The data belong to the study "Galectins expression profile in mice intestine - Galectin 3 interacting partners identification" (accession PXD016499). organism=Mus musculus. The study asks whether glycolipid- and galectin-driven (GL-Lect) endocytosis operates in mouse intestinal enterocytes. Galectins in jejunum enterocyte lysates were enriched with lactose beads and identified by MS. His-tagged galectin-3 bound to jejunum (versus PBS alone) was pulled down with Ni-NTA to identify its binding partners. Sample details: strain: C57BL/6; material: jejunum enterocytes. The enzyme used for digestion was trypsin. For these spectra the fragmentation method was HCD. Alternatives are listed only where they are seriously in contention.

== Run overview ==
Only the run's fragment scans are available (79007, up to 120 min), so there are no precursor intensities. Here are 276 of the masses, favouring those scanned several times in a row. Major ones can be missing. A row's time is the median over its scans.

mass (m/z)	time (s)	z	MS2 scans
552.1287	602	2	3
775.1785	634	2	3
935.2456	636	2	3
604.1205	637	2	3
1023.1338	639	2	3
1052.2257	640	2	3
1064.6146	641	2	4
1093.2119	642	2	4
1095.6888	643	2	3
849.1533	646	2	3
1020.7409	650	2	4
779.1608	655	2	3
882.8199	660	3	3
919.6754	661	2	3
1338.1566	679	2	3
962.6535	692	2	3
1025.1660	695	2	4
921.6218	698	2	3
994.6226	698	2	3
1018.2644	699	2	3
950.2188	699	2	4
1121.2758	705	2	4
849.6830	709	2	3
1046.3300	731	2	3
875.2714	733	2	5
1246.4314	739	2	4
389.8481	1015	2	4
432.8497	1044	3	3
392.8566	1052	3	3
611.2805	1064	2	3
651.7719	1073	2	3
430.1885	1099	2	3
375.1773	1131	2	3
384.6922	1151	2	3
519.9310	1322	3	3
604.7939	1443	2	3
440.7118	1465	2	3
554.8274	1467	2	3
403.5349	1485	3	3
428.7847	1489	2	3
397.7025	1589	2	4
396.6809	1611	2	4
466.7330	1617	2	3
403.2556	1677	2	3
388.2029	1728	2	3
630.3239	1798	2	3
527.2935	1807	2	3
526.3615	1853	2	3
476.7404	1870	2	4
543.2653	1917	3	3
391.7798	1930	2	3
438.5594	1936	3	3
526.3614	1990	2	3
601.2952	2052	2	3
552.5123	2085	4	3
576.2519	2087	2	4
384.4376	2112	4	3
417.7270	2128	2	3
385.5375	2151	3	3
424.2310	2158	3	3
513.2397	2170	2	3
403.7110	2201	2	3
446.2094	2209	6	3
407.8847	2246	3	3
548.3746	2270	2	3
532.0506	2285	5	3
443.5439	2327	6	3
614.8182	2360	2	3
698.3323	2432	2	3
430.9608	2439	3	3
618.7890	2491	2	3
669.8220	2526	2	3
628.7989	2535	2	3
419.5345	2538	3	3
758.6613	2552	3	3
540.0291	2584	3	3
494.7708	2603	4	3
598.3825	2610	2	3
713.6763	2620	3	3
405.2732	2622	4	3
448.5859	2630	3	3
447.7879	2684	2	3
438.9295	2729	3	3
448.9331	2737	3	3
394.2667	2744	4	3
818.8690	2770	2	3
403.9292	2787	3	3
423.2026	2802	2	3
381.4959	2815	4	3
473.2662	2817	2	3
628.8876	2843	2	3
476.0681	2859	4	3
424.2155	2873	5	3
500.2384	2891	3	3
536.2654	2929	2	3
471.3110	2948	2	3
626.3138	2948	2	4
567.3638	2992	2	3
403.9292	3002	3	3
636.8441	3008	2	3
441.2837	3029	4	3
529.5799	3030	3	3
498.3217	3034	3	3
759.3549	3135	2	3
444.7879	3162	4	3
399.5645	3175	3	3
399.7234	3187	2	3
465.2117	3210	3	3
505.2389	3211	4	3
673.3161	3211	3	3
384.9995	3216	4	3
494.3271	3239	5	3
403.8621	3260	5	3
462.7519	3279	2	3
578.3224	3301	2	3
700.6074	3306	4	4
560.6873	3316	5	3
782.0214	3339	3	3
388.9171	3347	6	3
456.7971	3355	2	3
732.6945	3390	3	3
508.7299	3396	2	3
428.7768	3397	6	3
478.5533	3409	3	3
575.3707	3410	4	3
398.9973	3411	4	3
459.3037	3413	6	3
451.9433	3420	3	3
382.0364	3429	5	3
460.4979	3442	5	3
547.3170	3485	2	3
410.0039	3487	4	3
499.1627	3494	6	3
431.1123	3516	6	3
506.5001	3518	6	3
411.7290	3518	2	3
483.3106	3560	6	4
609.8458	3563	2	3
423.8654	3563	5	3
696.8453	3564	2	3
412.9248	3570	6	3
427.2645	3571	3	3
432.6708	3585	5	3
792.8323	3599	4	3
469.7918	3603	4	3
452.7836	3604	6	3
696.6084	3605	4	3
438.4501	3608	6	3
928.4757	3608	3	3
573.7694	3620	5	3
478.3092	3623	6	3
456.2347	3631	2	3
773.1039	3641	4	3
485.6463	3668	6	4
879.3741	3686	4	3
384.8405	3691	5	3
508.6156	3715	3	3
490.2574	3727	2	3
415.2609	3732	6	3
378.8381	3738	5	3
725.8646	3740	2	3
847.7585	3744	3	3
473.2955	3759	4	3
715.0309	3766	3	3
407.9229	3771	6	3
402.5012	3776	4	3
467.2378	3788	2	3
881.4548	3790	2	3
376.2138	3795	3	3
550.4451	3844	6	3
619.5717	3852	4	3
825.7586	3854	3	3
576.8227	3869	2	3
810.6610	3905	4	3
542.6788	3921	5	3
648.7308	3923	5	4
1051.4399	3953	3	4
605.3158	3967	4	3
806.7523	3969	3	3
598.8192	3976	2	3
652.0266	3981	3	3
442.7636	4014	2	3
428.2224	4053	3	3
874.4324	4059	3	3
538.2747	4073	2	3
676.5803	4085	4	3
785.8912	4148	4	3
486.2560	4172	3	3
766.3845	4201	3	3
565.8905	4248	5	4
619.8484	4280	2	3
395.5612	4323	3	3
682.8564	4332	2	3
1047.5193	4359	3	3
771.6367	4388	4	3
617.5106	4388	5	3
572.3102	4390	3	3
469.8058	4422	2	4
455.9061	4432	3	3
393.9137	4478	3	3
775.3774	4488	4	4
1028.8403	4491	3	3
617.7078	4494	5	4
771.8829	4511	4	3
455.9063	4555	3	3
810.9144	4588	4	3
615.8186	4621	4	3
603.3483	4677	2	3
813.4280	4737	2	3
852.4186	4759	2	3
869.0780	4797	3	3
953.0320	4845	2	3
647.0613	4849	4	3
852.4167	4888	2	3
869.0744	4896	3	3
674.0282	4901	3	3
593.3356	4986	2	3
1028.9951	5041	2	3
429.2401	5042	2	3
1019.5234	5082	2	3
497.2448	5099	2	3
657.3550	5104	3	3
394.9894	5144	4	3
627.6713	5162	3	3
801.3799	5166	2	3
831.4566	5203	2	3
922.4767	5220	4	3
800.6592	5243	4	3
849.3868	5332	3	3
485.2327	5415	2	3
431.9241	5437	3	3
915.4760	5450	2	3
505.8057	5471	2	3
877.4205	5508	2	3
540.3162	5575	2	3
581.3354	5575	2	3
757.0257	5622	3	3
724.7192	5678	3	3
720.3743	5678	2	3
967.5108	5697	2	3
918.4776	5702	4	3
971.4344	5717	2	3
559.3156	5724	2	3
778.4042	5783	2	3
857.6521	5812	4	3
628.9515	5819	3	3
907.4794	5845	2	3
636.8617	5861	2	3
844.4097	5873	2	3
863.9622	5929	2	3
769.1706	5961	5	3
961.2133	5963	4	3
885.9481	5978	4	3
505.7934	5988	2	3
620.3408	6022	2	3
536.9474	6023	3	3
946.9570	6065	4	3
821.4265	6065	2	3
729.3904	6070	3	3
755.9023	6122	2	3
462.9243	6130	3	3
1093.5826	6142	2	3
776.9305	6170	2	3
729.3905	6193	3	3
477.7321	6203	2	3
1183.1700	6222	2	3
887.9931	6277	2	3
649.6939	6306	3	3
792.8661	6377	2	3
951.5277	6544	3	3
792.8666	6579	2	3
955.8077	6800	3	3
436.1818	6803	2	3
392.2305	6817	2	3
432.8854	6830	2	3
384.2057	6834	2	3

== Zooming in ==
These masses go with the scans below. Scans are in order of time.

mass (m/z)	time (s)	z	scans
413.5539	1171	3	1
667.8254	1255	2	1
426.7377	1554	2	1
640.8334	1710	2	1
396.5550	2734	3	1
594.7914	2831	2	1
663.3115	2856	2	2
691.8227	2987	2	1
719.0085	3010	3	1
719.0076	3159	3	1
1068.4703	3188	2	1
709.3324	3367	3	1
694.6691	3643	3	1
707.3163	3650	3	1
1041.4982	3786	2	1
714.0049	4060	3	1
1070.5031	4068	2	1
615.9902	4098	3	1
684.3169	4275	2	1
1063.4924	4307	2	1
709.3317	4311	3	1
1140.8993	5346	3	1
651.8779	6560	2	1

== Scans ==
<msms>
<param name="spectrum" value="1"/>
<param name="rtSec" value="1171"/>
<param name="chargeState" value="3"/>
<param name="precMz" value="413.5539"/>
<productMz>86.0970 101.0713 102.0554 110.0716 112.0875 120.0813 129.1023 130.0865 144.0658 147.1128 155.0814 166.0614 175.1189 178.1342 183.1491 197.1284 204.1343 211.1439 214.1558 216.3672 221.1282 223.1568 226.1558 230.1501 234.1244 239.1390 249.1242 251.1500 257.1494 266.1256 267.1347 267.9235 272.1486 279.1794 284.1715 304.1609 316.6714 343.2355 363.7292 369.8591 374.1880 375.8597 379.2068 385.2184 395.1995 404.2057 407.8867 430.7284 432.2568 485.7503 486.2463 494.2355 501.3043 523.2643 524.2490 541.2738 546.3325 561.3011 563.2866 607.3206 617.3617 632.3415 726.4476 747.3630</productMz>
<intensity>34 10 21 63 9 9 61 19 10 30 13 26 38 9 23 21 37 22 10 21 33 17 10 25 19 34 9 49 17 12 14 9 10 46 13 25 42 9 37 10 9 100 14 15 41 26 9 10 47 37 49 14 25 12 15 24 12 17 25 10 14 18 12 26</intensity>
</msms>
Explained peaks: {"175.1189": "y1 +R", "304.1609": "y2 +E", "432.2568": "y3 +K", "561.3011": "y4 +E", "632.3415": "y5 +A", "316.6714": "y5^2+", "747.3630": "y6 +D", "374.1880": "y6^2+", "430.7284": "y7^2+ +L", "563.2866": "y9^2+ +HQ", "375.8597": "y9^3+", "251.1500": "b2 +LH", "379.2068": "b3 +Q", "607.3206": "b5 +LD", "404.2057": "b7^2+ +AE", "272.1486": "y4-H2O^2+", "485.7503": "y8-H2O^2+", "486.2463": "y8-NH3^2+", "395.1995": "b7-H2O^2+", "223.1568": "a2", "266.1256": "int HQ", "494.2355": "int HQLD", "86.0970": "L/I immonium", "101.0713": "Q immonium", "102.0554": "E immonium", "110.0716": "H immonium", "112.0875": "R-NH3 immonium"}
Candidate peptides: {"LHQLDAEKER": 0.99}

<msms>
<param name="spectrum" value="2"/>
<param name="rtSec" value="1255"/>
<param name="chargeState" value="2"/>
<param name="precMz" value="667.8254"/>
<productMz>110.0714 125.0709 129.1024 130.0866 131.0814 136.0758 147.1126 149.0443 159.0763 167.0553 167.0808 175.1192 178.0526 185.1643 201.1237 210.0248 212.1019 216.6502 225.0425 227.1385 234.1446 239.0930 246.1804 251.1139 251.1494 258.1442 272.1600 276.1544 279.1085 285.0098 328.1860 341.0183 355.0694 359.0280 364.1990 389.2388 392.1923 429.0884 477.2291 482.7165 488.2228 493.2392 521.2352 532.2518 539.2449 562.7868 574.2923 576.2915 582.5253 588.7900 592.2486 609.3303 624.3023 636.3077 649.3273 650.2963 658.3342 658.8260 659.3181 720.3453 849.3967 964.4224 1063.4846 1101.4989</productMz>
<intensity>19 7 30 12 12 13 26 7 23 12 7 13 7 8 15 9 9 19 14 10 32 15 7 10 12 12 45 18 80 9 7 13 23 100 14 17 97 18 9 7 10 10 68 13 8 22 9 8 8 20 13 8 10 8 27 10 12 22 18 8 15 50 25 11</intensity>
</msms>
Explained peaks: {"147.1126": "y1 +K", "234.1446": "y2 +S", "477.2291": "y4 +QD", "592.2486": "y5 +D", "720.3453": "y6 +K", "849.3967": "y7 +E", "964.4224": "y8 +D", "482.7165": "y8^2+", "1063.4846": "y9 +V", "532.2518": "y9^2+", "588.7900": "y10^2+ +L", "624.3023": "y11^2+ +A", "159.0763": "b2 +SA", "272.1600": "b3 +L", "1101.4989": "b10", "129.1024": "y1-H2O", "130.0866": "y1-NH3", "131.0814": "a2", "658.8260": "prec-H2O^2+", "659.3181": "prec-NH3^2+", "328.1860": "int LVD"}
Candidate peptides: {"SALVDEKDQDSK": 0.99}

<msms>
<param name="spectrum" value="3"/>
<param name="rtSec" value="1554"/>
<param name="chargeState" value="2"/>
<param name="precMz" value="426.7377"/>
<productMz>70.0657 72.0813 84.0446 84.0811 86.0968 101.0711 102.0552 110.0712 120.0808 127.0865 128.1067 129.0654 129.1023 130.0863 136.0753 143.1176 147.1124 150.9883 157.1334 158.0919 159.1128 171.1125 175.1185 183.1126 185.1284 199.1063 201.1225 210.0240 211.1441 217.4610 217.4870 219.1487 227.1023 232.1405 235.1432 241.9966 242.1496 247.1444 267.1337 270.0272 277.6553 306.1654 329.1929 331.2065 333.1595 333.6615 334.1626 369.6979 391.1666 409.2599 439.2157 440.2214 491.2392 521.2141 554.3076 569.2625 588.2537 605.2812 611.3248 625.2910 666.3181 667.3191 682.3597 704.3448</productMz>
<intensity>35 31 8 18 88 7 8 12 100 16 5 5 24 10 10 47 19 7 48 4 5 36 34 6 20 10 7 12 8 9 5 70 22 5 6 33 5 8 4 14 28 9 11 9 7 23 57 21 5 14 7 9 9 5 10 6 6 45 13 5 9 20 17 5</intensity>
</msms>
Explained peaks: {"175.1185": "y1 +R", "329.1929": "y3 +GP", "554.3076": "y5 +PQ", "277.6553": "y5^2+", "611.3248": "y6 +G", "306.1654": "y6^2+", "682.3597": "y7 +A", "171.1125": "b2 +GI", "242.1496": "b3 +A", "158.0919": "y1-NH3", "440.2214": "y4-NH3", "143.1176": "a2", "70.0657": "P immonium", "84.0446": "Q-NH3 immonium", "86.0968": "L/I immonium", "101.0711": "Q immonium"}
Candidate peptides: {"GIAGPQGPR": 0.99}

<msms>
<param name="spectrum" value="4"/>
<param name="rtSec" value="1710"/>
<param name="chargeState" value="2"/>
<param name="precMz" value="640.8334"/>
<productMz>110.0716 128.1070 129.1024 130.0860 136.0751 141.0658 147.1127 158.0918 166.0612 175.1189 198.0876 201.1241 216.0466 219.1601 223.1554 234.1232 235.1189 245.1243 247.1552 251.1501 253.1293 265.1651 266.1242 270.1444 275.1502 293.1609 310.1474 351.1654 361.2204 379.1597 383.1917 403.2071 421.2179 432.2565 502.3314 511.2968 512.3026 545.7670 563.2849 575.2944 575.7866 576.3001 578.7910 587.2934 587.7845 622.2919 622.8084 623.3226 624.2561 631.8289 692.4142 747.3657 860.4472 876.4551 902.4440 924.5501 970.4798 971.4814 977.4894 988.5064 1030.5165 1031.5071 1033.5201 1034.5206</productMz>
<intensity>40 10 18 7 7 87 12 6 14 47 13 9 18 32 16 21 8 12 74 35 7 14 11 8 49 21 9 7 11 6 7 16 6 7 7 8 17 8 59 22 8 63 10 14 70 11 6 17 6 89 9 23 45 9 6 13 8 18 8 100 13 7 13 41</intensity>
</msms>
Against scan 1, this peptide measures about 42.01 Da heavier. The peaks in common include scan 1's y1, y3, y6 and y9^2+. Moved by the same mass: scan 1's b2 to 293.1609, b3 to 421.2179.
Explained peaks: {"175.1189": "y1 +R", "432.2565": "y3 +KE", "747.3657": "y6 +DAE", "860.4472": "y7 +L", "988.5064": "y8 +Q", "563.2849": "y9^2+ +H", "293.1609": "b2 +[Acetyl]-LH", "421.2179": "b3 +Q", "158.0918": "y1-NH3", "971.4814": "y8-NH3", "275.1502": "b2-H2O", "403.2071": "b3-H2O", "128.1070": "a1", "265.1651": "a2", "631.8289": "prec-H2O^2+", "266.1242": "int HQ", "110.0716": "H immonium"}
Candidate peptides: {"[Acetyl]-LHQLDAEKER": 0.80}

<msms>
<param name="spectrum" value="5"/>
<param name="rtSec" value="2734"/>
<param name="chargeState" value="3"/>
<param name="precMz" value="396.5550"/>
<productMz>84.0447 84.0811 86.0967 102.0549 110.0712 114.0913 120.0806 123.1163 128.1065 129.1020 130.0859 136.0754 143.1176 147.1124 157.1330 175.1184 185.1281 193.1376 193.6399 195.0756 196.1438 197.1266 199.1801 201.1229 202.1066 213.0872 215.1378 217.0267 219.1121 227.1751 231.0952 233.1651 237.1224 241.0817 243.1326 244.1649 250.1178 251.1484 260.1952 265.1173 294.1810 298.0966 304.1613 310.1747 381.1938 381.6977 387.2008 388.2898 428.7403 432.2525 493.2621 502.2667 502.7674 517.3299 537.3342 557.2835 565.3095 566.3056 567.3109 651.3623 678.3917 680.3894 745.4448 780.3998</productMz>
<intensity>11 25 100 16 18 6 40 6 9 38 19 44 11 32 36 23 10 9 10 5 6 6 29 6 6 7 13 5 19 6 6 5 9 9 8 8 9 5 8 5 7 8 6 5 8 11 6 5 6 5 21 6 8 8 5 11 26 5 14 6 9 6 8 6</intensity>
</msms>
Explained peaks: {"147.1124": "y1 +K", "260.1952": "y2 +L", "388.2898": "y3 +K", "517.3299": "y4 +E", "745.4448": "y6 +EV", "502.2667": "y8^2+ +EE", "185.1281": "b2 +AL", "129.1020": "y1-H2O", "130.0859": "y1-NH3", "428.7403": "y7-H2O^2+", "493.2621": "y8-H2O^2+", "157.1330": "a2", "84.0447": "E-H2O immonium", "84.0811": "K-NH3 immonium", "86.0967": "L/I immonium", "102.0549": "E immonium"}
Candidate peptides: {"ALEEEVEKLK": 0.99}

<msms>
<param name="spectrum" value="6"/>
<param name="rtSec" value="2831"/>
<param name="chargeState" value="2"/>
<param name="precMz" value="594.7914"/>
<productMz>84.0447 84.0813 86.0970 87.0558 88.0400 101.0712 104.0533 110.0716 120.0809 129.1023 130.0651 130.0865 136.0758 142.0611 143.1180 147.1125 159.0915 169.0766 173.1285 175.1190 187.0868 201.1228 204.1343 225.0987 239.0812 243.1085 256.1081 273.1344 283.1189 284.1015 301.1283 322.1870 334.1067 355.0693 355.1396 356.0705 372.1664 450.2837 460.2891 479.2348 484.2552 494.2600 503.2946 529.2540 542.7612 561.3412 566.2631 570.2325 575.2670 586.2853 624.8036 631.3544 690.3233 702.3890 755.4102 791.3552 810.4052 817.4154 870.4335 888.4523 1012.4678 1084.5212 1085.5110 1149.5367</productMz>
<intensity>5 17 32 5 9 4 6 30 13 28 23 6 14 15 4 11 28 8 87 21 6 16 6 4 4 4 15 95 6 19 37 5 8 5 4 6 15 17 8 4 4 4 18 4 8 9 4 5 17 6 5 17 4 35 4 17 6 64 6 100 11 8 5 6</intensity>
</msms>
Explained peaks: {"175.1190": "y1 +R", "503.2946": "y4 +SQL", "631.3544": "y5 +Q", "702.3890": "y6 +A", "817.4154": "y7 +D", "888.4523": "y8 +A", "301.1283": "b2 +NW", "372.1664": "b3 +A", "529.2540": "y9-NH3^2+", "283.1189": "b2-H2O", "284.1015": "b2-NH3", "355.1396": "b3-NH3", "87.0558": "a1", "273.1344": "a2", "84.0447": "Q-NH3 immonium", "86.0970": "L/I immonium", "88.0400": "D immonium", "101.0712": "Q immonium", "159.0915": "W immonium"}
Candidate peptides: {"NWADAQSQLR": 0.99}

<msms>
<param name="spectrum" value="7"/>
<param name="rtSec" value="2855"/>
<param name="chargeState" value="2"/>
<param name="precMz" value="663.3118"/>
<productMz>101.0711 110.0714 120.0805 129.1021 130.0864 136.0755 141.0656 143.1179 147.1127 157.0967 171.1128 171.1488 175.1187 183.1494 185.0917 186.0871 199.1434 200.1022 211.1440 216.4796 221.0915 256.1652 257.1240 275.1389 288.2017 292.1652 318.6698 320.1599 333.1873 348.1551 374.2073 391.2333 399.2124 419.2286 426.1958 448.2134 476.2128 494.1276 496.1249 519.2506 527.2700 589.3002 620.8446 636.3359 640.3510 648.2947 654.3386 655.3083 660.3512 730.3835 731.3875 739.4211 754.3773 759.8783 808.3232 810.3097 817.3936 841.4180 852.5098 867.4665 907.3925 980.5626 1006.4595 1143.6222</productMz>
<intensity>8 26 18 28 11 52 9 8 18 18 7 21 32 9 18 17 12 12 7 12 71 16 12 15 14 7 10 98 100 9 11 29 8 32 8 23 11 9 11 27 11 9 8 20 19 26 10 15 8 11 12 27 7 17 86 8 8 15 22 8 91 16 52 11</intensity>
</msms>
Explained peaks: {"175.1187": "y1 +R", "333.1873": "y3 +TG", "448.2134": "y4 +D", "519.2506": "y5 +A", "648.2947": "y6 +E", "808.3232": "y7 +C[Carbamidomethyl]", "907.3925": "y8 +V", "1006.4595": "y9 +V", "221.0915": "b2 +YG", "320.1599": "b3 +V", "419.2286": "b4 +V", "292.1652": "a3", "391.2333": "a4", "129.1021": "int GV-CO", "157.0967": "int GV", "171.1488": "int VV-CO", "199.1434": "int VV", "256.1652": "int GVV", "136.0755": "Y immonium"}
Candidate peptides: {"YGVVVC[Carbamidomethyl]EADTGR": 0.99}

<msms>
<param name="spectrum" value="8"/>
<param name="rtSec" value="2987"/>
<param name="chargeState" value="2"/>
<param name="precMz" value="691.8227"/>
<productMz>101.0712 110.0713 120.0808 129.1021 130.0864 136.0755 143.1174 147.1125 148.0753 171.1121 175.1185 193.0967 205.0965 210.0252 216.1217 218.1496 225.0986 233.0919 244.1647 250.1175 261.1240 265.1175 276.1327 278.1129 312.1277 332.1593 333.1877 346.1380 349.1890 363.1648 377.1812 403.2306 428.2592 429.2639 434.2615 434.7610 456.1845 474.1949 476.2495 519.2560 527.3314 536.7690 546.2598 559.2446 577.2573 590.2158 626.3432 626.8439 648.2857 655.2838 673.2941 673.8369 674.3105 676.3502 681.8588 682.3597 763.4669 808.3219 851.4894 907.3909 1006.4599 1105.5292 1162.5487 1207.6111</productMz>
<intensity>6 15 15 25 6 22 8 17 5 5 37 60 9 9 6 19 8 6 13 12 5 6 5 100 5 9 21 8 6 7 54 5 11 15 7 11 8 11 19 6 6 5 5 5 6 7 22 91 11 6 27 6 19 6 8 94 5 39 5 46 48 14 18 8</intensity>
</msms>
Relative to scan 7, this peptide measures about 57.02 Da heavier. Shared peaks include scan 7's y1, y3, y5, y7, y8 and y9. Shifted by that mass: scan 7's b2 to 278.1129, b3 to 377.1812, b4 to 476.2495.
Explained peaks: {"175.1185": "y1 +R", "333.1877": "y3 +TG", "519.2560": "y5 +AD", "808.3219": "y7 +C[Carbamidomethyl]E", "907.3909": "y8 +V", "1006.4599": "y9 +V", "1105.5292": "y10 +V", "1162.5487": "y11 +G", "278.1129": "b2 +[Carbamidomethyl]-YG", "377.1812": "b3 +V", "476.2495": "b4 +V", "193.0967": "a1", "250.1175": "a2", "349.1890": "a3", "136.0755": "Y immonium"}
Candidate peptides: {"[Carbamidomethyl]-YGVVVC[Carbamidomethyl]EADTGR": 0.85}

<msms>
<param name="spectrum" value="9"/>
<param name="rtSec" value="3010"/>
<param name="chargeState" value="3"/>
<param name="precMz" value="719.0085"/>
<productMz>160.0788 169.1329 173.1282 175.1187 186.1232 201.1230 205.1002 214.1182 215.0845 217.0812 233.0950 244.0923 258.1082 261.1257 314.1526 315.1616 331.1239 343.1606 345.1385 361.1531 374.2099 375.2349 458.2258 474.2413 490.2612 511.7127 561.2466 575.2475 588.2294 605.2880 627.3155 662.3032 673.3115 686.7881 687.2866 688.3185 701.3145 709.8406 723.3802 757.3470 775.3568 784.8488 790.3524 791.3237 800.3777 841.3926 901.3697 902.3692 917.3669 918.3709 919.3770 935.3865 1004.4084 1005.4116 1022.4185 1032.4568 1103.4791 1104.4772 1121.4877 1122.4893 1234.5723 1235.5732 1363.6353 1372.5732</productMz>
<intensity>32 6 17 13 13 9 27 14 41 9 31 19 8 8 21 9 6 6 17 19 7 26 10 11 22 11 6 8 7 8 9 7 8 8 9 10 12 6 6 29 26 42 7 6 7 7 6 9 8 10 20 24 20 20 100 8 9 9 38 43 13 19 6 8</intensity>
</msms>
Explained peaks: {"605.2880": "y5", "1372.5732": "y13", "686.7881": "y13^2+", "784.8488": "y15^2+ +PV", "841.3926": "y16^2+ +L", "214.1182": "b2 +NV", "361.1531": "b3 +M[Oxidation]", "474.2413": "b4 +L", "186.1232": "a2", "687.2866": "y13^2+ iso1"}
Candidate peptides: {"NVM[Oxidation]LLPVGSADDGAH[Carbamidomethyl]SQNEK": 0.10, "NVM[Oxidation]LLPVGSAD[Carbamidomethyl]DGAHSQNEK": 0.10, "NVM[Oxidation]LLPVGSADD[Carbamidomethyl]GAHSQNEK": 0.10, "NVM[Oxidation]LLPVGSADDGAHSQNE[Carbamidomethyl]K": 0.05}

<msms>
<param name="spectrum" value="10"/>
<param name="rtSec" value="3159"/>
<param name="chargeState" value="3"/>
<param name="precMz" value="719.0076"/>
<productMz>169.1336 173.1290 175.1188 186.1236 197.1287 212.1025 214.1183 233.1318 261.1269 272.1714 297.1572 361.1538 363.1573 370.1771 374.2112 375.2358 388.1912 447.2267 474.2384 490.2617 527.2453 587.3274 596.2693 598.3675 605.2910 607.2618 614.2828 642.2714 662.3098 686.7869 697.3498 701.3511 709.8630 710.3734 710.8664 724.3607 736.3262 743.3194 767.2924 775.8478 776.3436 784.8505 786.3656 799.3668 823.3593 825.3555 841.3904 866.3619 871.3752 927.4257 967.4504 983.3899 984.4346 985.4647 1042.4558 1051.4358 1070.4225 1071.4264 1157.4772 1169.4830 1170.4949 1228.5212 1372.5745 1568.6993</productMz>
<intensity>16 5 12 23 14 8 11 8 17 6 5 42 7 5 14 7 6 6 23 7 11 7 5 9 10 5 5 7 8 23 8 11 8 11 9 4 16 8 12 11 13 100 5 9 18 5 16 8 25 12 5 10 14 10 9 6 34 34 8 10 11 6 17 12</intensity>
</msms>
Explained peaks: {"447.2267": "y3 +NE[Carbamidomethyl]K", "662.3098": "y5 +SQ", "799.3668": "y6 +H", "927.4257": "y8 +GA", "1042.4558": "y9 +D", "1157.4772": "y10 +D", "1228.5212": "y11 +A", "1372.5745": "y13 +GS", "686.7869": "y13^2+", "736.3262": "y14^2+ +V", "1568.6993": "y15 +P", "784.8505": "y15^2+", "841.3904": "y16^2+ +L", "214.1183": "b2 +NV", "361.1538": "b3 +M[Oxidation]", "474.2384": "b4 +L", "587.3274": "b5 +L", "775.8478": "y15-H2O^2+", "776.3436": "y15-NH3^2+", "297.1572": "b3-CH4SO", "186.1236": "a2", "169.1336": "int PV-CO", "197.1287": "int PV", "233.1318": "int M[Oxidation]L-CO", "261.1269": "int M[Oxidation]L", "374.2112": "int M[Oxidation]LL", "527.2453": "int PVGSAD"}
Candidate peptides: {"NVM[Oxidation]LLPVGSADDGAHSQNE[Carbamidomethyl]K": 0.50, "NVM[Oxidation]LLPVGSADDGAH[Carbamidomethyl]SQNEK": 0.15, "NVM[Oxidation]LLPVGSADDGAHSQNEK[Carbamidomethyl]": 0.05}

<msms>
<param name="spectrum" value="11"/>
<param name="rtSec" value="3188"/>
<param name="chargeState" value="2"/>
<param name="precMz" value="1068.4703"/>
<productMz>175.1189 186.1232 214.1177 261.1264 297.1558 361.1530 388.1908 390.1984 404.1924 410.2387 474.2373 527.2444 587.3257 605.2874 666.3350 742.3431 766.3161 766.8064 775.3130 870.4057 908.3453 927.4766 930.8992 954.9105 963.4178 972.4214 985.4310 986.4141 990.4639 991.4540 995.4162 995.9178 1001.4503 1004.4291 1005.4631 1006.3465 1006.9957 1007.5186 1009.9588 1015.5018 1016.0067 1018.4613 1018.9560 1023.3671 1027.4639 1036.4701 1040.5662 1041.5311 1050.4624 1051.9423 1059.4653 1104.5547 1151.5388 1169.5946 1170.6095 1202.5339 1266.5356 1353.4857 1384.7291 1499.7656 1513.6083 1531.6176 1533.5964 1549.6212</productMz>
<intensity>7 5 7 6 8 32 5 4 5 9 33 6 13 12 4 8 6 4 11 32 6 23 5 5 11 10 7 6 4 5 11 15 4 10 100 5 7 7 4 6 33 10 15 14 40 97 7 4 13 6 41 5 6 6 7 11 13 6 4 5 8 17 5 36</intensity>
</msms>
Explained peaks: {"390.1984": "y3 +NEK", "605.2874": "y5 +SQ", "742.3431": "y6 +H", "870.4057": "y8 +GA", "1023.3671": "y9 +D[Cation:Ca]", "1353.4857": "y13", "1549.6212": "y15 +PV", "775.3130": "y15^2+", "214.1177": "b2 +NV", "361.1530": "b3 +M[Oxidation]", "474.2373": "b4 +L", "587.3257": "b5 +L", "1266.5356": "b12", "766.3161": "b15^2+ +GAH", "930.8992": "b18^2+ +SQN", "995.4162": "b19^2+ +E", "1006.3465": "y9-NH3", "1531.6176": "y15-H2O", "766.8064": "y15-NH3^2+", "297.1558": "b3-CH4SO", "410.2387": "b4-CH4SO", "1202.5339": "b12-CH4SO", "986.4141": "b19-H2O^2+", "186.1232": "a2", "1036.4701": "prec-CH4SO^2+", "1059.4653": "prec-H2O^2+", "527.2444": "int PVGSAD", "995.9178": "b19^2+ iso1"}
Candidate peptides: {"NVM[Oxidation]LLPVGSADDGAHSQNEK + a calcium ion in place of two protons (+37.947 Da) (site open)": 0.90}

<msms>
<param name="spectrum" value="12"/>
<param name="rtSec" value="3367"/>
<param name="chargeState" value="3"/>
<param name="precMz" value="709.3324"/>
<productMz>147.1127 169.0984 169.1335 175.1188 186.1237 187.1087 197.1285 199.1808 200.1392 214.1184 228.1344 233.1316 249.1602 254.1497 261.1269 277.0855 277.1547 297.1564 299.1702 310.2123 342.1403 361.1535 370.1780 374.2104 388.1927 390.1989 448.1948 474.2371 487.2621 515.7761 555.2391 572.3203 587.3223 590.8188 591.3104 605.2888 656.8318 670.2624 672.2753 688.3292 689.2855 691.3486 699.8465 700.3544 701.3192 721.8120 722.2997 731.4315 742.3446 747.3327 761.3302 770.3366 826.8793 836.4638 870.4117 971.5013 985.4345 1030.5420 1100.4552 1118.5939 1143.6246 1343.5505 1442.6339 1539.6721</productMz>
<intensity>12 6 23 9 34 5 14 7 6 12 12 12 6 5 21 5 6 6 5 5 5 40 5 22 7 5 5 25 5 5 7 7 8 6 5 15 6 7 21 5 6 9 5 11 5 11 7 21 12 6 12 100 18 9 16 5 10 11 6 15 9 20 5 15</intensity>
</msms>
Compared with scan 11, this peptide measures about 9.95 Da lighter. Recurring here: that scan's b2, b3, b4, b5, y3, y5, y6 and y8. Moved by the same mass, divided by the ion's charge: scan 11's y13 to 1343.5505, y15 to 1539.6721, y15^2+ to 770.3366.
Explained peaks: {"147.1127": "y1 +K", "390.1989": "y3 +NE", "605.2888": "y5 +SQ", "742.3446": "y6 +H", "870.4117": "y8 +GA", "985.4345": "y9 +D", "1100.4552": "y10 +D", "1343.5505": "y13 +GS[Formyl]A", "672.2753": "y13^2+", "721.8120": "y14^2+ +V", "1539.6721": "y15 +P", "770.3366": "y15^2+", "826.8793": "y16^2+ +L", "214.1184": "b2 +NV", "361.1535": "b3 +M[Oxidation]", "474.2371": "b4 +L", "587.3223": "b5 +L", "761.3302": "y15-H2O^2+", "297.1564": "b3-CH4SO", "186.1237": "a2", "169.1335": "int PV-CO", "197.1285": "int PV", "233.1316": "int M[Oxidation]L-CO", "254.1497": "int PVG", "261.1269": "int M[Oxidation]L", "310.2123": "int LPV", "374.2104": "int M[Oxidation]LL", "555.2391": "int PVGS[Formyl]AD"}
Candidate peptides: {"NVM[Oxidation]LLPVGS[Formyl]ADDGAHSQNEK": 0.85}

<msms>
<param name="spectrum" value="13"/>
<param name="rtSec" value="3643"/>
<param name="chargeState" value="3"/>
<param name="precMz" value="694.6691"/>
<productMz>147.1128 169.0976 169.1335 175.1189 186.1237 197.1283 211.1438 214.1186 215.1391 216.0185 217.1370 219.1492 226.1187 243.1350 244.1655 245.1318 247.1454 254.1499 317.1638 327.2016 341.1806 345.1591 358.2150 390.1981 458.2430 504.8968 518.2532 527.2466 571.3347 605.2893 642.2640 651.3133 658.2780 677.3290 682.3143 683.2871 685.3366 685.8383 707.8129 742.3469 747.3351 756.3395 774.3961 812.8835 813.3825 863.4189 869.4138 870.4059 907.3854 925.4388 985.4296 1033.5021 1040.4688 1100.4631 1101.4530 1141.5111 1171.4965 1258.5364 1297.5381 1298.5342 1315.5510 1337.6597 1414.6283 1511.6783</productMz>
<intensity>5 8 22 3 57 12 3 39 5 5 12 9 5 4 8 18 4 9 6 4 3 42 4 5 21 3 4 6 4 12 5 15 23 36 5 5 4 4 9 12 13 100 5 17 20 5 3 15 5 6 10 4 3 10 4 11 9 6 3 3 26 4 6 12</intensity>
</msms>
Relative to scan 12, this peptide measures about 43.99 Da lighter. Shared peaks include that scan's b2, y1, y3, y5, y6, y8, y9 and y10.
Explained peaks: {"147.1128": "y1 +K", "390.1981": "y3 +NE", "518.2532": "y4 +Q", "605.2893": "y5 +S", "742.3469": "y6 +H", "813.3825": "y7 +A", "870.4059": "y8 +G", "985.4296": "y9 +D", "1100.4631": "y10 +D", "1171.4965": "y11 +A", "1258.5364": "y12 +S", "1315.5510": "y13 +G", "658.2780": "y13^2+", "1414.6283": "y14 +V", "707.8129": "y14^2+", "1511.6783": "y15 +P", "756.3395": "y15^2+", "812.8835": "y16^2+ +L", "214.1186": "b2 +NV", "345.1591": "b3 +M", "458.2430": "b4 +L", "1297.5381": "y13-H2O", "1298.5342": "y13-NH3", "747.3351": "y15-H2O^2+", "186.1237": "a2", "317.1638": "a3", "169.1335": "int PV-CO", "197.1283": "int PV", "211.1438": "int LP", "217.1370": "int ML-CO", "245.1318": "int ML", "254.1499": "int PVG", "341.1806": "int PVGS", "358.2150": "int MLL", "527.2466": "int PVGSAD"}
Candidate peptides: {"NVMLLPVGSADDGAHSQNEK": 0.99}

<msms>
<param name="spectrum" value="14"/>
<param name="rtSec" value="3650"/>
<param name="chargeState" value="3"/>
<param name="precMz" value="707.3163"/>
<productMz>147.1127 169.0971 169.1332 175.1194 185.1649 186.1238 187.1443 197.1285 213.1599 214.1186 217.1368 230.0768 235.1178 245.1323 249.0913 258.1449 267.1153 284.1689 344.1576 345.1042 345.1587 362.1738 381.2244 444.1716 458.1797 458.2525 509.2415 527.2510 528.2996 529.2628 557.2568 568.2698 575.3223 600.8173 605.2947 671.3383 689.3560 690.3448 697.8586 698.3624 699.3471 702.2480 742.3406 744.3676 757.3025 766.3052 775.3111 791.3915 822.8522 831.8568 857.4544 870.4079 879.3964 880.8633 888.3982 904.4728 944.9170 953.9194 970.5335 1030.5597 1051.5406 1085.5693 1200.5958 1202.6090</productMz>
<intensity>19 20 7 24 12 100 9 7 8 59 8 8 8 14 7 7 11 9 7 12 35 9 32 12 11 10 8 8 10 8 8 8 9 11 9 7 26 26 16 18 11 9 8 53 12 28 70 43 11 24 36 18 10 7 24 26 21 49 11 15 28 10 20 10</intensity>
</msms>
Explained peaks: {"147.1127": "y1 +K", "605.2947": "y5", "742.3406": "y6 +H", "870.4079": "y8 +GA", "775.3111": "y15^2+", "831.8568": "y16^2+ +L", "888.3982": "y17^2+ +L", "953.9194": "y18^2+ +M", "214.1186": "b2 +NV", "345.1587": "b3 +M", "258.1449": "y2-H2O", "766.3052": "y15-H2O^2+", "822.8522": "y16-H2O^2+", "879.3964": "y17-H2O^2+", "944.9170": "y18-H2O^2+", "186.1238": "a2", "169.1332": "int PV-CO", "197.1285": "int PV", "217.1368": "int ML-CO", "245.1323": "int ML"}
Candidate peptides: {"NVMLLPVGSADDGAHSQNEK and a calcium ion in place of two protons (+37.947 Da), position not fixed by the fragments": 0.40}

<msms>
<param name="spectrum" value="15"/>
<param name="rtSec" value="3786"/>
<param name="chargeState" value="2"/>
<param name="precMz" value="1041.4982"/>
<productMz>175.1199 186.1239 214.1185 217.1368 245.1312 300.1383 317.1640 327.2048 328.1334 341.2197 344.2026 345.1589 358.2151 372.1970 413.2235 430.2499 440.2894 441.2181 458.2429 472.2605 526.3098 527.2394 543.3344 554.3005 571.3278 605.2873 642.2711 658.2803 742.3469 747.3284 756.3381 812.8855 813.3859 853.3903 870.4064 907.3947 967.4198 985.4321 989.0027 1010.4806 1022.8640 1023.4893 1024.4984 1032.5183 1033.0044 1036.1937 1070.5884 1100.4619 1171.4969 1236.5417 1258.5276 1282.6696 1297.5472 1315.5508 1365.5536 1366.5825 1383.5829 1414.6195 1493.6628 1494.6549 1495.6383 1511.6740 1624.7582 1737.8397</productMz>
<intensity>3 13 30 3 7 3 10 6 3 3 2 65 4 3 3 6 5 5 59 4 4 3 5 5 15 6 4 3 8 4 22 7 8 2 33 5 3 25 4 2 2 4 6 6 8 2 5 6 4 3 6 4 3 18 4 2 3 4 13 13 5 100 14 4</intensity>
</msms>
Same neutral mass as scan 13, at another charge, but 2 min later. Recurring here: scan 13's y11, y12, y13, y13^2+, y14, y15, y15^2+ and y16^2+.
Explained peaks: {"605.2873": "y5", "742.3469": "y6 +H", "813.3859": "y7 +A", "870.4064": "y8 +G", "985.4321": "y9 +D", "1100.4619": "y10 +D", "1171.4969": "y11 +A", "1258.5276": "y12 +S", "1315.5508": "y13 +G", "658.2803": "y13^2+", "1414.6195": "y14 +V", "1511.6740": "y15 +P", "756.3381": "y15^2+", "1624.7582": "y16 +L", "812.8855": "y16^2+", "1737.8397": "y17 +L", "214.1185": "b2 +NV", "345.1589": "b3 +M", "458.2429": "b4 +L", "571.3278": "b5 +L", "967.4198": "y9-H2O", "1297.5472": "y13-H2O", "1493.6628": "y15-H2O", "1494.6549": "y15-NH3", "747.3284": "y15-H2O^2+", "328.1334": "b3-NH3", "441.2181": "b4-NH3", "554.3005": "b5-NH3", "186.1239": "a2", "317.1640": "a3", "430.2499": "a4", "543.3344": "a5", "217.1368": "int ML-CO", "245.1312": "int ML", "344.2026": "int VML", "358.2151": "int MLL"}
Candidate peptides: {"NVMLLPVGSADDGAHSQNEK": 0.99}

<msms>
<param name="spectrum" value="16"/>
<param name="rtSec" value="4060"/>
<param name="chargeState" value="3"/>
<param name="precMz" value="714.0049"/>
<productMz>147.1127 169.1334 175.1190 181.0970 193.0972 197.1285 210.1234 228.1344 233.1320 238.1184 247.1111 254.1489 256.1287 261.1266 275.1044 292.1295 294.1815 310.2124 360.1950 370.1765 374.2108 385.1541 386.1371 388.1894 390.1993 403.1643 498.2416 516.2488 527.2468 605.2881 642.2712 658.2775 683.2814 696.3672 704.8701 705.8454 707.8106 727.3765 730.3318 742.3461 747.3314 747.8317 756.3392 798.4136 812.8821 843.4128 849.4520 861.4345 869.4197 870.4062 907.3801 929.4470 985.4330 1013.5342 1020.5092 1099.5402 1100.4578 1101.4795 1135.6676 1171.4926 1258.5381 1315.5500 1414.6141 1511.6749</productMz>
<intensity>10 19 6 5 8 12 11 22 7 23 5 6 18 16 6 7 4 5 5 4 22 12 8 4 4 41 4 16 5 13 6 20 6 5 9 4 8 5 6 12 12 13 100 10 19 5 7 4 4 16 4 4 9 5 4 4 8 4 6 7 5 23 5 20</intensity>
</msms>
Compared with scan 11, this peptide measures about 4.07 Da heavier. The peaks in common include that scan's y3, y5, y6 and y8.
Explained peaks: {"147.1127": "y1 +K", "390.1993": "y3 +NE", "605.2881": "y5 +SQ", "742.3461": "y6 +H", "870.4062": "y8 +GA", "985.4330": "y9 +D", "1100.4578": "y10 +D", "1171.4926": "y11 +A", "1258.5381": "y12 +S", "1315.5500": "y13 +G", "658.2775": "y13^2+", "1414.6141": "y14 +V", "707.8106": "y14^2+", "1511.6749": "y15 +P", "756.3392": "y15^2+", "812.8821": "y16^2+ +L", "869.4197": "y17^2+ +L", "256.1287": "b2 +[Acetyl]-NV", "403.1643": "b3 +M[Oxidation]", "516.2488": "b4 +L", "747.3314": "y15-H2O^2+", "747.8317": "y15-NH3^2+", "238.1184": "b2-H2O", "385.1541": "b3-H2O", "386.1371": "b3-NH3", "498.2416": "b4-H2O", "228.1344": "a2", "169.1334": "int PV-CO", "197.1285": "int PV", "233.1320": "int M[Oxidation]L-CO", "247.1111": "int VM[Oxidation]", "254.1489": "int PVG", "261.1266": "int M[Oxidation]L", "310.2124": "int LPV", "360.1950": "int VM[Oxidation]L", "374.2108": "int M[Oxidation]LL", "527.2468": "int PVGSAD"}
Candidate peptides: {"[Acetyl]-NVM[Oxidation]LLPVGSADDGAHSQNEK": 0.80}

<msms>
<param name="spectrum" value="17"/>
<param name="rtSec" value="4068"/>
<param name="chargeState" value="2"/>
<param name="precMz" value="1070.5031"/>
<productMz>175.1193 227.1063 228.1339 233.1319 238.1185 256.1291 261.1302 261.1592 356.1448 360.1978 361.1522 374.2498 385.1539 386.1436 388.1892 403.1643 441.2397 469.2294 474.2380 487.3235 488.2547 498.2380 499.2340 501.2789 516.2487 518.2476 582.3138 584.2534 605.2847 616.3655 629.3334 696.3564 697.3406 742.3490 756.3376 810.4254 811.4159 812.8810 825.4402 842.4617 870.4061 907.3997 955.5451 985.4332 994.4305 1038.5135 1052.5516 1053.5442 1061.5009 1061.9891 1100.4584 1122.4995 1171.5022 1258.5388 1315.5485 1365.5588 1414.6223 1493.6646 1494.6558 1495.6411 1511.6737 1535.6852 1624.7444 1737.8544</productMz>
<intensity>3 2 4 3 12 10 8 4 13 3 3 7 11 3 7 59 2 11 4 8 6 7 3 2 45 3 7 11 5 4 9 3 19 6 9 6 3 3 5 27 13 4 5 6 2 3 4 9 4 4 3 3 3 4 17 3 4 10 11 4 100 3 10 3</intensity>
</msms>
Relative to scan 11, the neutral mass is about 4.07 Da heavier. Recurring here: scan 11's y5, y6 and y8.
Explained peaks: {"605.2847": "y5", "742.3490": "y6 +H", "870.4061": "y8 +GA", "985.4332": "y9 +D", "1100.4584": "y10 +D", "1171.5022": "y11 +A", "1258.5388": "y12 +S", "1315.5485": "y13 +G", "1414.6223": "y14 +V", "1511.6737": "y15 +P", "756.3376": "y15^2+", "1624.7444": "y16 +L", "812.8810": "y16^2+", "1737.8544": "y17 +L", "256.1291": "b2 +[Acetyl]-NV", "403.1643": "b3 +M[Oxidation]", "516.2487": "b4 +L", "629.3334": "b5 +L", "1493.6646": "y15-H2O", "1494.6558": "y15-NH3", "238.1185": "b2-H2O", "385.1539": "b3-H2O", "386.1436": "b3-NH3", "498.2380": "b4-H2O", "228.1339": "a2", "488.2547": "a4", "1061.5009": "prec-H2O^2+", "1061.9891": "prec-NH3^2+", "360.1978": "int VM[Oxidation]L"}
Candidate peptides: {"[Acetyl]-NVM[Oxidation]LLPVGSADDGAHSQNEK": 0.85}

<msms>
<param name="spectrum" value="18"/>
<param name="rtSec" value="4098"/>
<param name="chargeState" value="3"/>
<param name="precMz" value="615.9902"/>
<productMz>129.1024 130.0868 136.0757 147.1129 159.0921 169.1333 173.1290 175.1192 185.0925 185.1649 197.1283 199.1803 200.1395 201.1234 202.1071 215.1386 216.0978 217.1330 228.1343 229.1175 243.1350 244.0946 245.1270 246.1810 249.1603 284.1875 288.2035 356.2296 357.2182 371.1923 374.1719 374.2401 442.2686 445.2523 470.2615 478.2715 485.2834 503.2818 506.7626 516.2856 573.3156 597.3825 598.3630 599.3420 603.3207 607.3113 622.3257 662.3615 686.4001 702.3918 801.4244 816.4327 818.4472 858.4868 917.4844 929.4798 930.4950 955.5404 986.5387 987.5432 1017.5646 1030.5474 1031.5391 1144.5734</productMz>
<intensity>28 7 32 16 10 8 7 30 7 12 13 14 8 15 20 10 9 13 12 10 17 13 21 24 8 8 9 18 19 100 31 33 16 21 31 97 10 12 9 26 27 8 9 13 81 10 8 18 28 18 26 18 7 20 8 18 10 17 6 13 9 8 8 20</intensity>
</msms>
Explained peaks: {"175.1192": "y1 +R", "445.2523": "y4 +AAQ", "516.2856": "y5 +A", "603.3207": "y6 +S", "702.3918": "y7 +V", "816.4327": "y8 +N", "917.4844": "y9 +T", "573.3156": "b4", "686.4001": "b5 +L", "801.4244": "b6 +D", "929.4798": "b7 +Q", "1144.5734": "b9 +TN", "622.3257": "b10^2+ +V", "506.7626": "b8-H2O^2+", "470.2615": "int ILDQ"}
Candidate peptides: {"[Acetyl]-RNFILDQTNVSAAAQR": 0.50}

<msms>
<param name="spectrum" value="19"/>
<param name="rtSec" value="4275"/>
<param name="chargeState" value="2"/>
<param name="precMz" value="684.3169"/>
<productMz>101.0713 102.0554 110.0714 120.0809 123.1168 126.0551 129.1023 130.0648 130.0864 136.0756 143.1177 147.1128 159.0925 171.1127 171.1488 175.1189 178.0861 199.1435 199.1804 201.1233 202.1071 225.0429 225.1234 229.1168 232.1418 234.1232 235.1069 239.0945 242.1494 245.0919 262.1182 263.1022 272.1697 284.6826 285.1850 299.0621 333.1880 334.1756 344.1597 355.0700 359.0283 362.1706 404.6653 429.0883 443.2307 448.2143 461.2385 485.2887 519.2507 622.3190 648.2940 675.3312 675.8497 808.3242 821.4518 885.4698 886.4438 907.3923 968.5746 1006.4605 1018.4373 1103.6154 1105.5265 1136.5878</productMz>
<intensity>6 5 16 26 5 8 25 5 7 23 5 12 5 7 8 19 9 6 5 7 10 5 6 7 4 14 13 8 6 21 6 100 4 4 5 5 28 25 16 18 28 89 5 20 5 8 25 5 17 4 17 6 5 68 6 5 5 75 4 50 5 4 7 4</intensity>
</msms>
Relative to scan 8, this peptide measures about 15.01 Da lighter. Recurring here: that scan's y1, y3, y5, y7, y8, y9 and y10. Shifted by that mass: that scan's b2 to 263.1022, b3 to 362.1706, b4 to 461.2385.
Explained peaks: {"175.1189": "y1 +R", "232.1418": "y2 +G", "333.1880": "y3 +T", "448.2143": "y4 +D", "519.2507": "y5 +A", "648.2940": "y6 +E", "808.3242": "y7 +C[Carbamidomethyl]", "404.6653": "y7^2+", "907.3923": "y8 +V", "1006.4605": "y9 +V", "1105.5265": "y10 +V", "263.1022": "b2 +[Acetyl]-YG", "362.1706": "b3 +V", "461.2385": "b4 +V", "245.0919": "b2-H2O", "344.1597": "b3-H2O", "443.2307": "b4-H2O", "178.0861": "a1", "235.1069": "a2", "334.1756": "a3", "171.1488": "int VV-CO", "199.1435": "int VV", "102.0554": "E immonium", "136.0756": "Y immonium"}
Candidate peptides: {"[Acetyl]-YGVVVC[Carbamidomethyl]EADTGR": 0.80}

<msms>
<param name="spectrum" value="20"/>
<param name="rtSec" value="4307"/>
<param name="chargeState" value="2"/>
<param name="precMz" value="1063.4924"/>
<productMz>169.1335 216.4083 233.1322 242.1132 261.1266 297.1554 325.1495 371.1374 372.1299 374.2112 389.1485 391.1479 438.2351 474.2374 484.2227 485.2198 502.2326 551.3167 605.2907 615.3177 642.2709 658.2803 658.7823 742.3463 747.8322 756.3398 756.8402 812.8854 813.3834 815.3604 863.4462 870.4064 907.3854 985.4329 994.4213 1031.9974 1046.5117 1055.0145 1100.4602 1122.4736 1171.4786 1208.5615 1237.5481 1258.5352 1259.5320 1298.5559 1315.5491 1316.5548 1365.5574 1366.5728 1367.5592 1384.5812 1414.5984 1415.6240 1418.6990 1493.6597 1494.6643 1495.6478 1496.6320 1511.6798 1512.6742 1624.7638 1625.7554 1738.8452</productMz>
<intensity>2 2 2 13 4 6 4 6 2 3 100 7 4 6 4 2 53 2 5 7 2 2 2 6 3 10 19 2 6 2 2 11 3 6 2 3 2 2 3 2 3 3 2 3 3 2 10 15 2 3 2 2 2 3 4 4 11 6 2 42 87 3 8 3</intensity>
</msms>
The same neutral mass as scan 12, in a different charge state, but 16 min later. A modification may sit on another residue here, which would move the fragments between the two sites. The peaks in common include scan 12's y5, y6, y8, y9 and y10.
Explained peaks: {"605.2907": "y5", "742.3463": "y6 +H", "813.3834": "y7 +A", "870.4064": "y8 +G", "985.4329": "y9 +D", "1100.4602": "y10 +D", "1258.5352": "y12 +SA", "1315.5491": "y13 +G", "658.2803": "y13^2+", "1511.6798": "y15 +PV", "756.3398": "y15^2+", "1624.7638": "y16 +L", "812.8854": "y16^2+", "242.1132": "b2 +[Formyl]-NV", "389.1485": "b3 +M[Oxidation]", "502.2326": "b4 +L", "615.3177": "b5 +L", "1493.6597": "y15-H2O", "747.8322": "y15-NH3^2+", "325.1495": "b3-CH4SO", "371.1374": "b3-H2O", "438.2351": "b4-CH4SO", "484.2227": "b4-H2O", "551.3167": "b5-CH4SO", "474.2374": "a4", "233.1322": "int M[Oxidation]L-CO", "261.1266": "int M[Oxidation]L", "374.2112": "int M[Oxidation]LL", "658.7823": "y13^2+ iso1", "1259.5320": "y12 iso1", "1316.5548": "y13 iso1"}
Candidate peptides: {"[Formyl]-NVM[Oxidation]LLPVGSADDGAHSQNEK": 0.90}

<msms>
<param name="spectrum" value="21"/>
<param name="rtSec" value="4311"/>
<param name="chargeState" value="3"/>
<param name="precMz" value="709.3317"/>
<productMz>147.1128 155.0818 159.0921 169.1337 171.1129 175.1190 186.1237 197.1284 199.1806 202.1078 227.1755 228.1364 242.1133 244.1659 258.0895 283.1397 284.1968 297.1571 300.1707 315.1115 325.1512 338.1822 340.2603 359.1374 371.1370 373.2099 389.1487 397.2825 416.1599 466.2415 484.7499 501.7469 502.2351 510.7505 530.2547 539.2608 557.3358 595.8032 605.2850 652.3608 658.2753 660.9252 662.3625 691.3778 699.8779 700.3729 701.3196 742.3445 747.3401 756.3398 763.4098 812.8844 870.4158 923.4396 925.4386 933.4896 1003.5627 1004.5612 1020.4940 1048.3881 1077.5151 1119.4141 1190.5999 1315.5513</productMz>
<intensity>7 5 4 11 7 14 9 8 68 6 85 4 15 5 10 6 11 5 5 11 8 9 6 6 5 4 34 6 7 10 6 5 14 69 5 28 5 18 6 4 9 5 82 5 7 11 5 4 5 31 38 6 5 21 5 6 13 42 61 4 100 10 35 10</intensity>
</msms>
Explained peaks: {"147.1128": "y1 +K", "605.2850": "y5", "742.3445": "y6 +H", "870.4158": "y8 +GA", "1315.5513": "y13", "658.2753": "y13^2+", "756.3398": "y15^2+ +PV", "812.8844": "y16^2+ +L", "242.1133": "b2 +[Formyl]-NV", "389.1487": "b3 +M[Oxidation]", "502.2351": "b4 +L", "747.3401": "y15-H2O^2+", "325.1512": "b3-CH4SO", "371.1370": "b3-H2O"}
Candidate peptides: {"[Formyl]-NVM[Oxidation]LLPVGSADDGAHSQNEK": 0.35}

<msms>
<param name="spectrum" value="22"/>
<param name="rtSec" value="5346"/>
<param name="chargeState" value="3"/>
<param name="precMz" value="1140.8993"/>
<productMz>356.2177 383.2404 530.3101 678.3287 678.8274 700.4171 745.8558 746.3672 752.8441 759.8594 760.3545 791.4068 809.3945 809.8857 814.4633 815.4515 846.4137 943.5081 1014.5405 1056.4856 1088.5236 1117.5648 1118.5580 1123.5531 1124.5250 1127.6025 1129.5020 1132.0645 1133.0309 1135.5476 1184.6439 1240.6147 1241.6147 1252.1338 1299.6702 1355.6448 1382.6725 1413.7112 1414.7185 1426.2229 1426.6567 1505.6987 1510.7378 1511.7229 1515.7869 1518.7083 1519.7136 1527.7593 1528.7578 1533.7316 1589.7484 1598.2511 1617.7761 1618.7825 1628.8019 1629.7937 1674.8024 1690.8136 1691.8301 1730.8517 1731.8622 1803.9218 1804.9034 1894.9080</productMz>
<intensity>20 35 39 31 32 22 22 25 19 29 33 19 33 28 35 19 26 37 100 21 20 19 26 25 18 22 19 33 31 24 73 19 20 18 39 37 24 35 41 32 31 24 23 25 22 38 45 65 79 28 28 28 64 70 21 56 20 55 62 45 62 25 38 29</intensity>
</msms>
Explained peaks: {"383.2404": "y3 +HVK", "530.3101": "y4 +F", "700.4171": "y6 +GI", "814.4633": "y7 +N", "943.5081": "y8 +E", "1014.5405": "y9 +A", "1127.6025": "y10 +L", "1184.6439": "y11 +G", "1299.6702": "y12 +D", "1413.7112": "y13 +N", "1527.7593": "y14 +N", "1690.8136": "y15 +Y", "1803.9218": "y16 +L", "356.2177": "b3 +ILE", "1056.4856": "b10", "1240.6147": "b12 +LA", "1355.6448": "b13 +D", "678.3287": "b13^2+", "1518.7083": "b14 +Y", "759.8594": "b14^2+", "1617.7761": "b15 +V", "809.3945": "b15^2+", "1730.8517": "b16 +L", "1519.7136": "b28^2+", "1510.7378": "y14-NH3", "1117.5648": "y20-H2O^2+", "1628.8019": "b30-H2O^2+", "678.8274": "b13^2+ iso1", "760.3545": "b14^2+ iso1", "1241.6147": "b12 iso1", "1414.7185": "y13 iso1", "1528.7578": "y14 iso1", "1618.7825": "b15 iso1", "1691.8301": "y15 iso1", "1731.8622": "b16 iso1"}
Candidate peptides: {"ILESQSSSSHLADYVLYNNDGLAENGIFHVK": 0.99}

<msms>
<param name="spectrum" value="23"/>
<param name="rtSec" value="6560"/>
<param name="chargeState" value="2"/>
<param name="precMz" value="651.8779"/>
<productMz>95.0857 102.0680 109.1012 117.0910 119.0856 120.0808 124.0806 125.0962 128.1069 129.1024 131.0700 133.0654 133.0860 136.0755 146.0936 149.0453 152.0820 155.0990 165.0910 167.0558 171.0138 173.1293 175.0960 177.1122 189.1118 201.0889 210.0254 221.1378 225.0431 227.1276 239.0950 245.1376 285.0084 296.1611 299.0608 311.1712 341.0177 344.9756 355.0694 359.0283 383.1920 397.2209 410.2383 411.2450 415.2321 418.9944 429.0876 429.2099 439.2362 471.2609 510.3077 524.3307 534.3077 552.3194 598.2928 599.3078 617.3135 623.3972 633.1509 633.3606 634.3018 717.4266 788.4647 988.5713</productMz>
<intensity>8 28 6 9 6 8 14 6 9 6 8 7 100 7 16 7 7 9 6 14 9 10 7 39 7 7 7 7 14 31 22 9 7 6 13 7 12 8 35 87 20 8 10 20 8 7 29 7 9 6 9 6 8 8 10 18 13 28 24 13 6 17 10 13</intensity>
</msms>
Explained peaks: none made
Candidate peptides: none found

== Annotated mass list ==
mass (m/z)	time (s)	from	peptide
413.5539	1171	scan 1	LHQLDAEKER
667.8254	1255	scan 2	SALVDEKDQDSK
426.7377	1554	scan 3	GIAGPQGPR
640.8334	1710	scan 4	[Acetyl]-LHQLDAEKER (uncertain)
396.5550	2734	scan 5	ALEEEVEKLK
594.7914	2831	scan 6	NWADAQSQLR
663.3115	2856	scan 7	YGVVVC[Carbamidomethyl]EADTGR
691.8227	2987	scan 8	[Carbamidomethyl]-YGVVVC[Carbamidomethyl]EADTGR
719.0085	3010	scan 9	NVM[Oxidation]LLPVGSADDGAH[Carbamidomethyl]SQNEK (only a guess)
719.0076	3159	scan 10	NVM[Oxidation]LLPVGSADDGAHSQNE[Carbamidomethyl]K (only a guess)
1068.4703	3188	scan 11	NVM[Oxidation]LLPVGSADDGAHSQNEK, carrying a calcium ion in place of two protons (+37.947 Da) at an undetermined site
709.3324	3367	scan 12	NVM[Oxidation]LLPVGS[Formyl]ADDGAHSQNEK
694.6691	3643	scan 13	NVMLLPVGSADDGAHSQNEK
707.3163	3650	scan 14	NVMLLPVGSADDGAHSQNEK + a calcium ion in place of two protons (+37.947 Da) (site open) (only a guess)
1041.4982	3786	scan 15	NVMLLPVGSADDGAHSQNEK
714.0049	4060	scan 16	[Acetyl]-NVM[Oxidation]LLPVGSADDGAHSQNEK (uncertain)
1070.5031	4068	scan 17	[Acetyl]-NVM[Oxidation]LLPVGSADDGAHSQNEK
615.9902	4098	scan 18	[Acetyl]-RNFILDQTNVSAAAQR (uncertain)
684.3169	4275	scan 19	[Acetyl]-YGVVVC[Carbamidomethyl]EADTGR (uncertain)
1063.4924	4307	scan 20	[Formyl]-NVM[Oxidation]LLPVGSADDGAHSQNEK
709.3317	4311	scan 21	[Formyl]-NVM[Oxidation]LLPVGSADDGAHSQNEK (only a guess)
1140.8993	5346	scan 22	ILESQSSSSHLADYVLYNNDGLAENGIFHVK
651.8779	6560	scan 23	unlabelled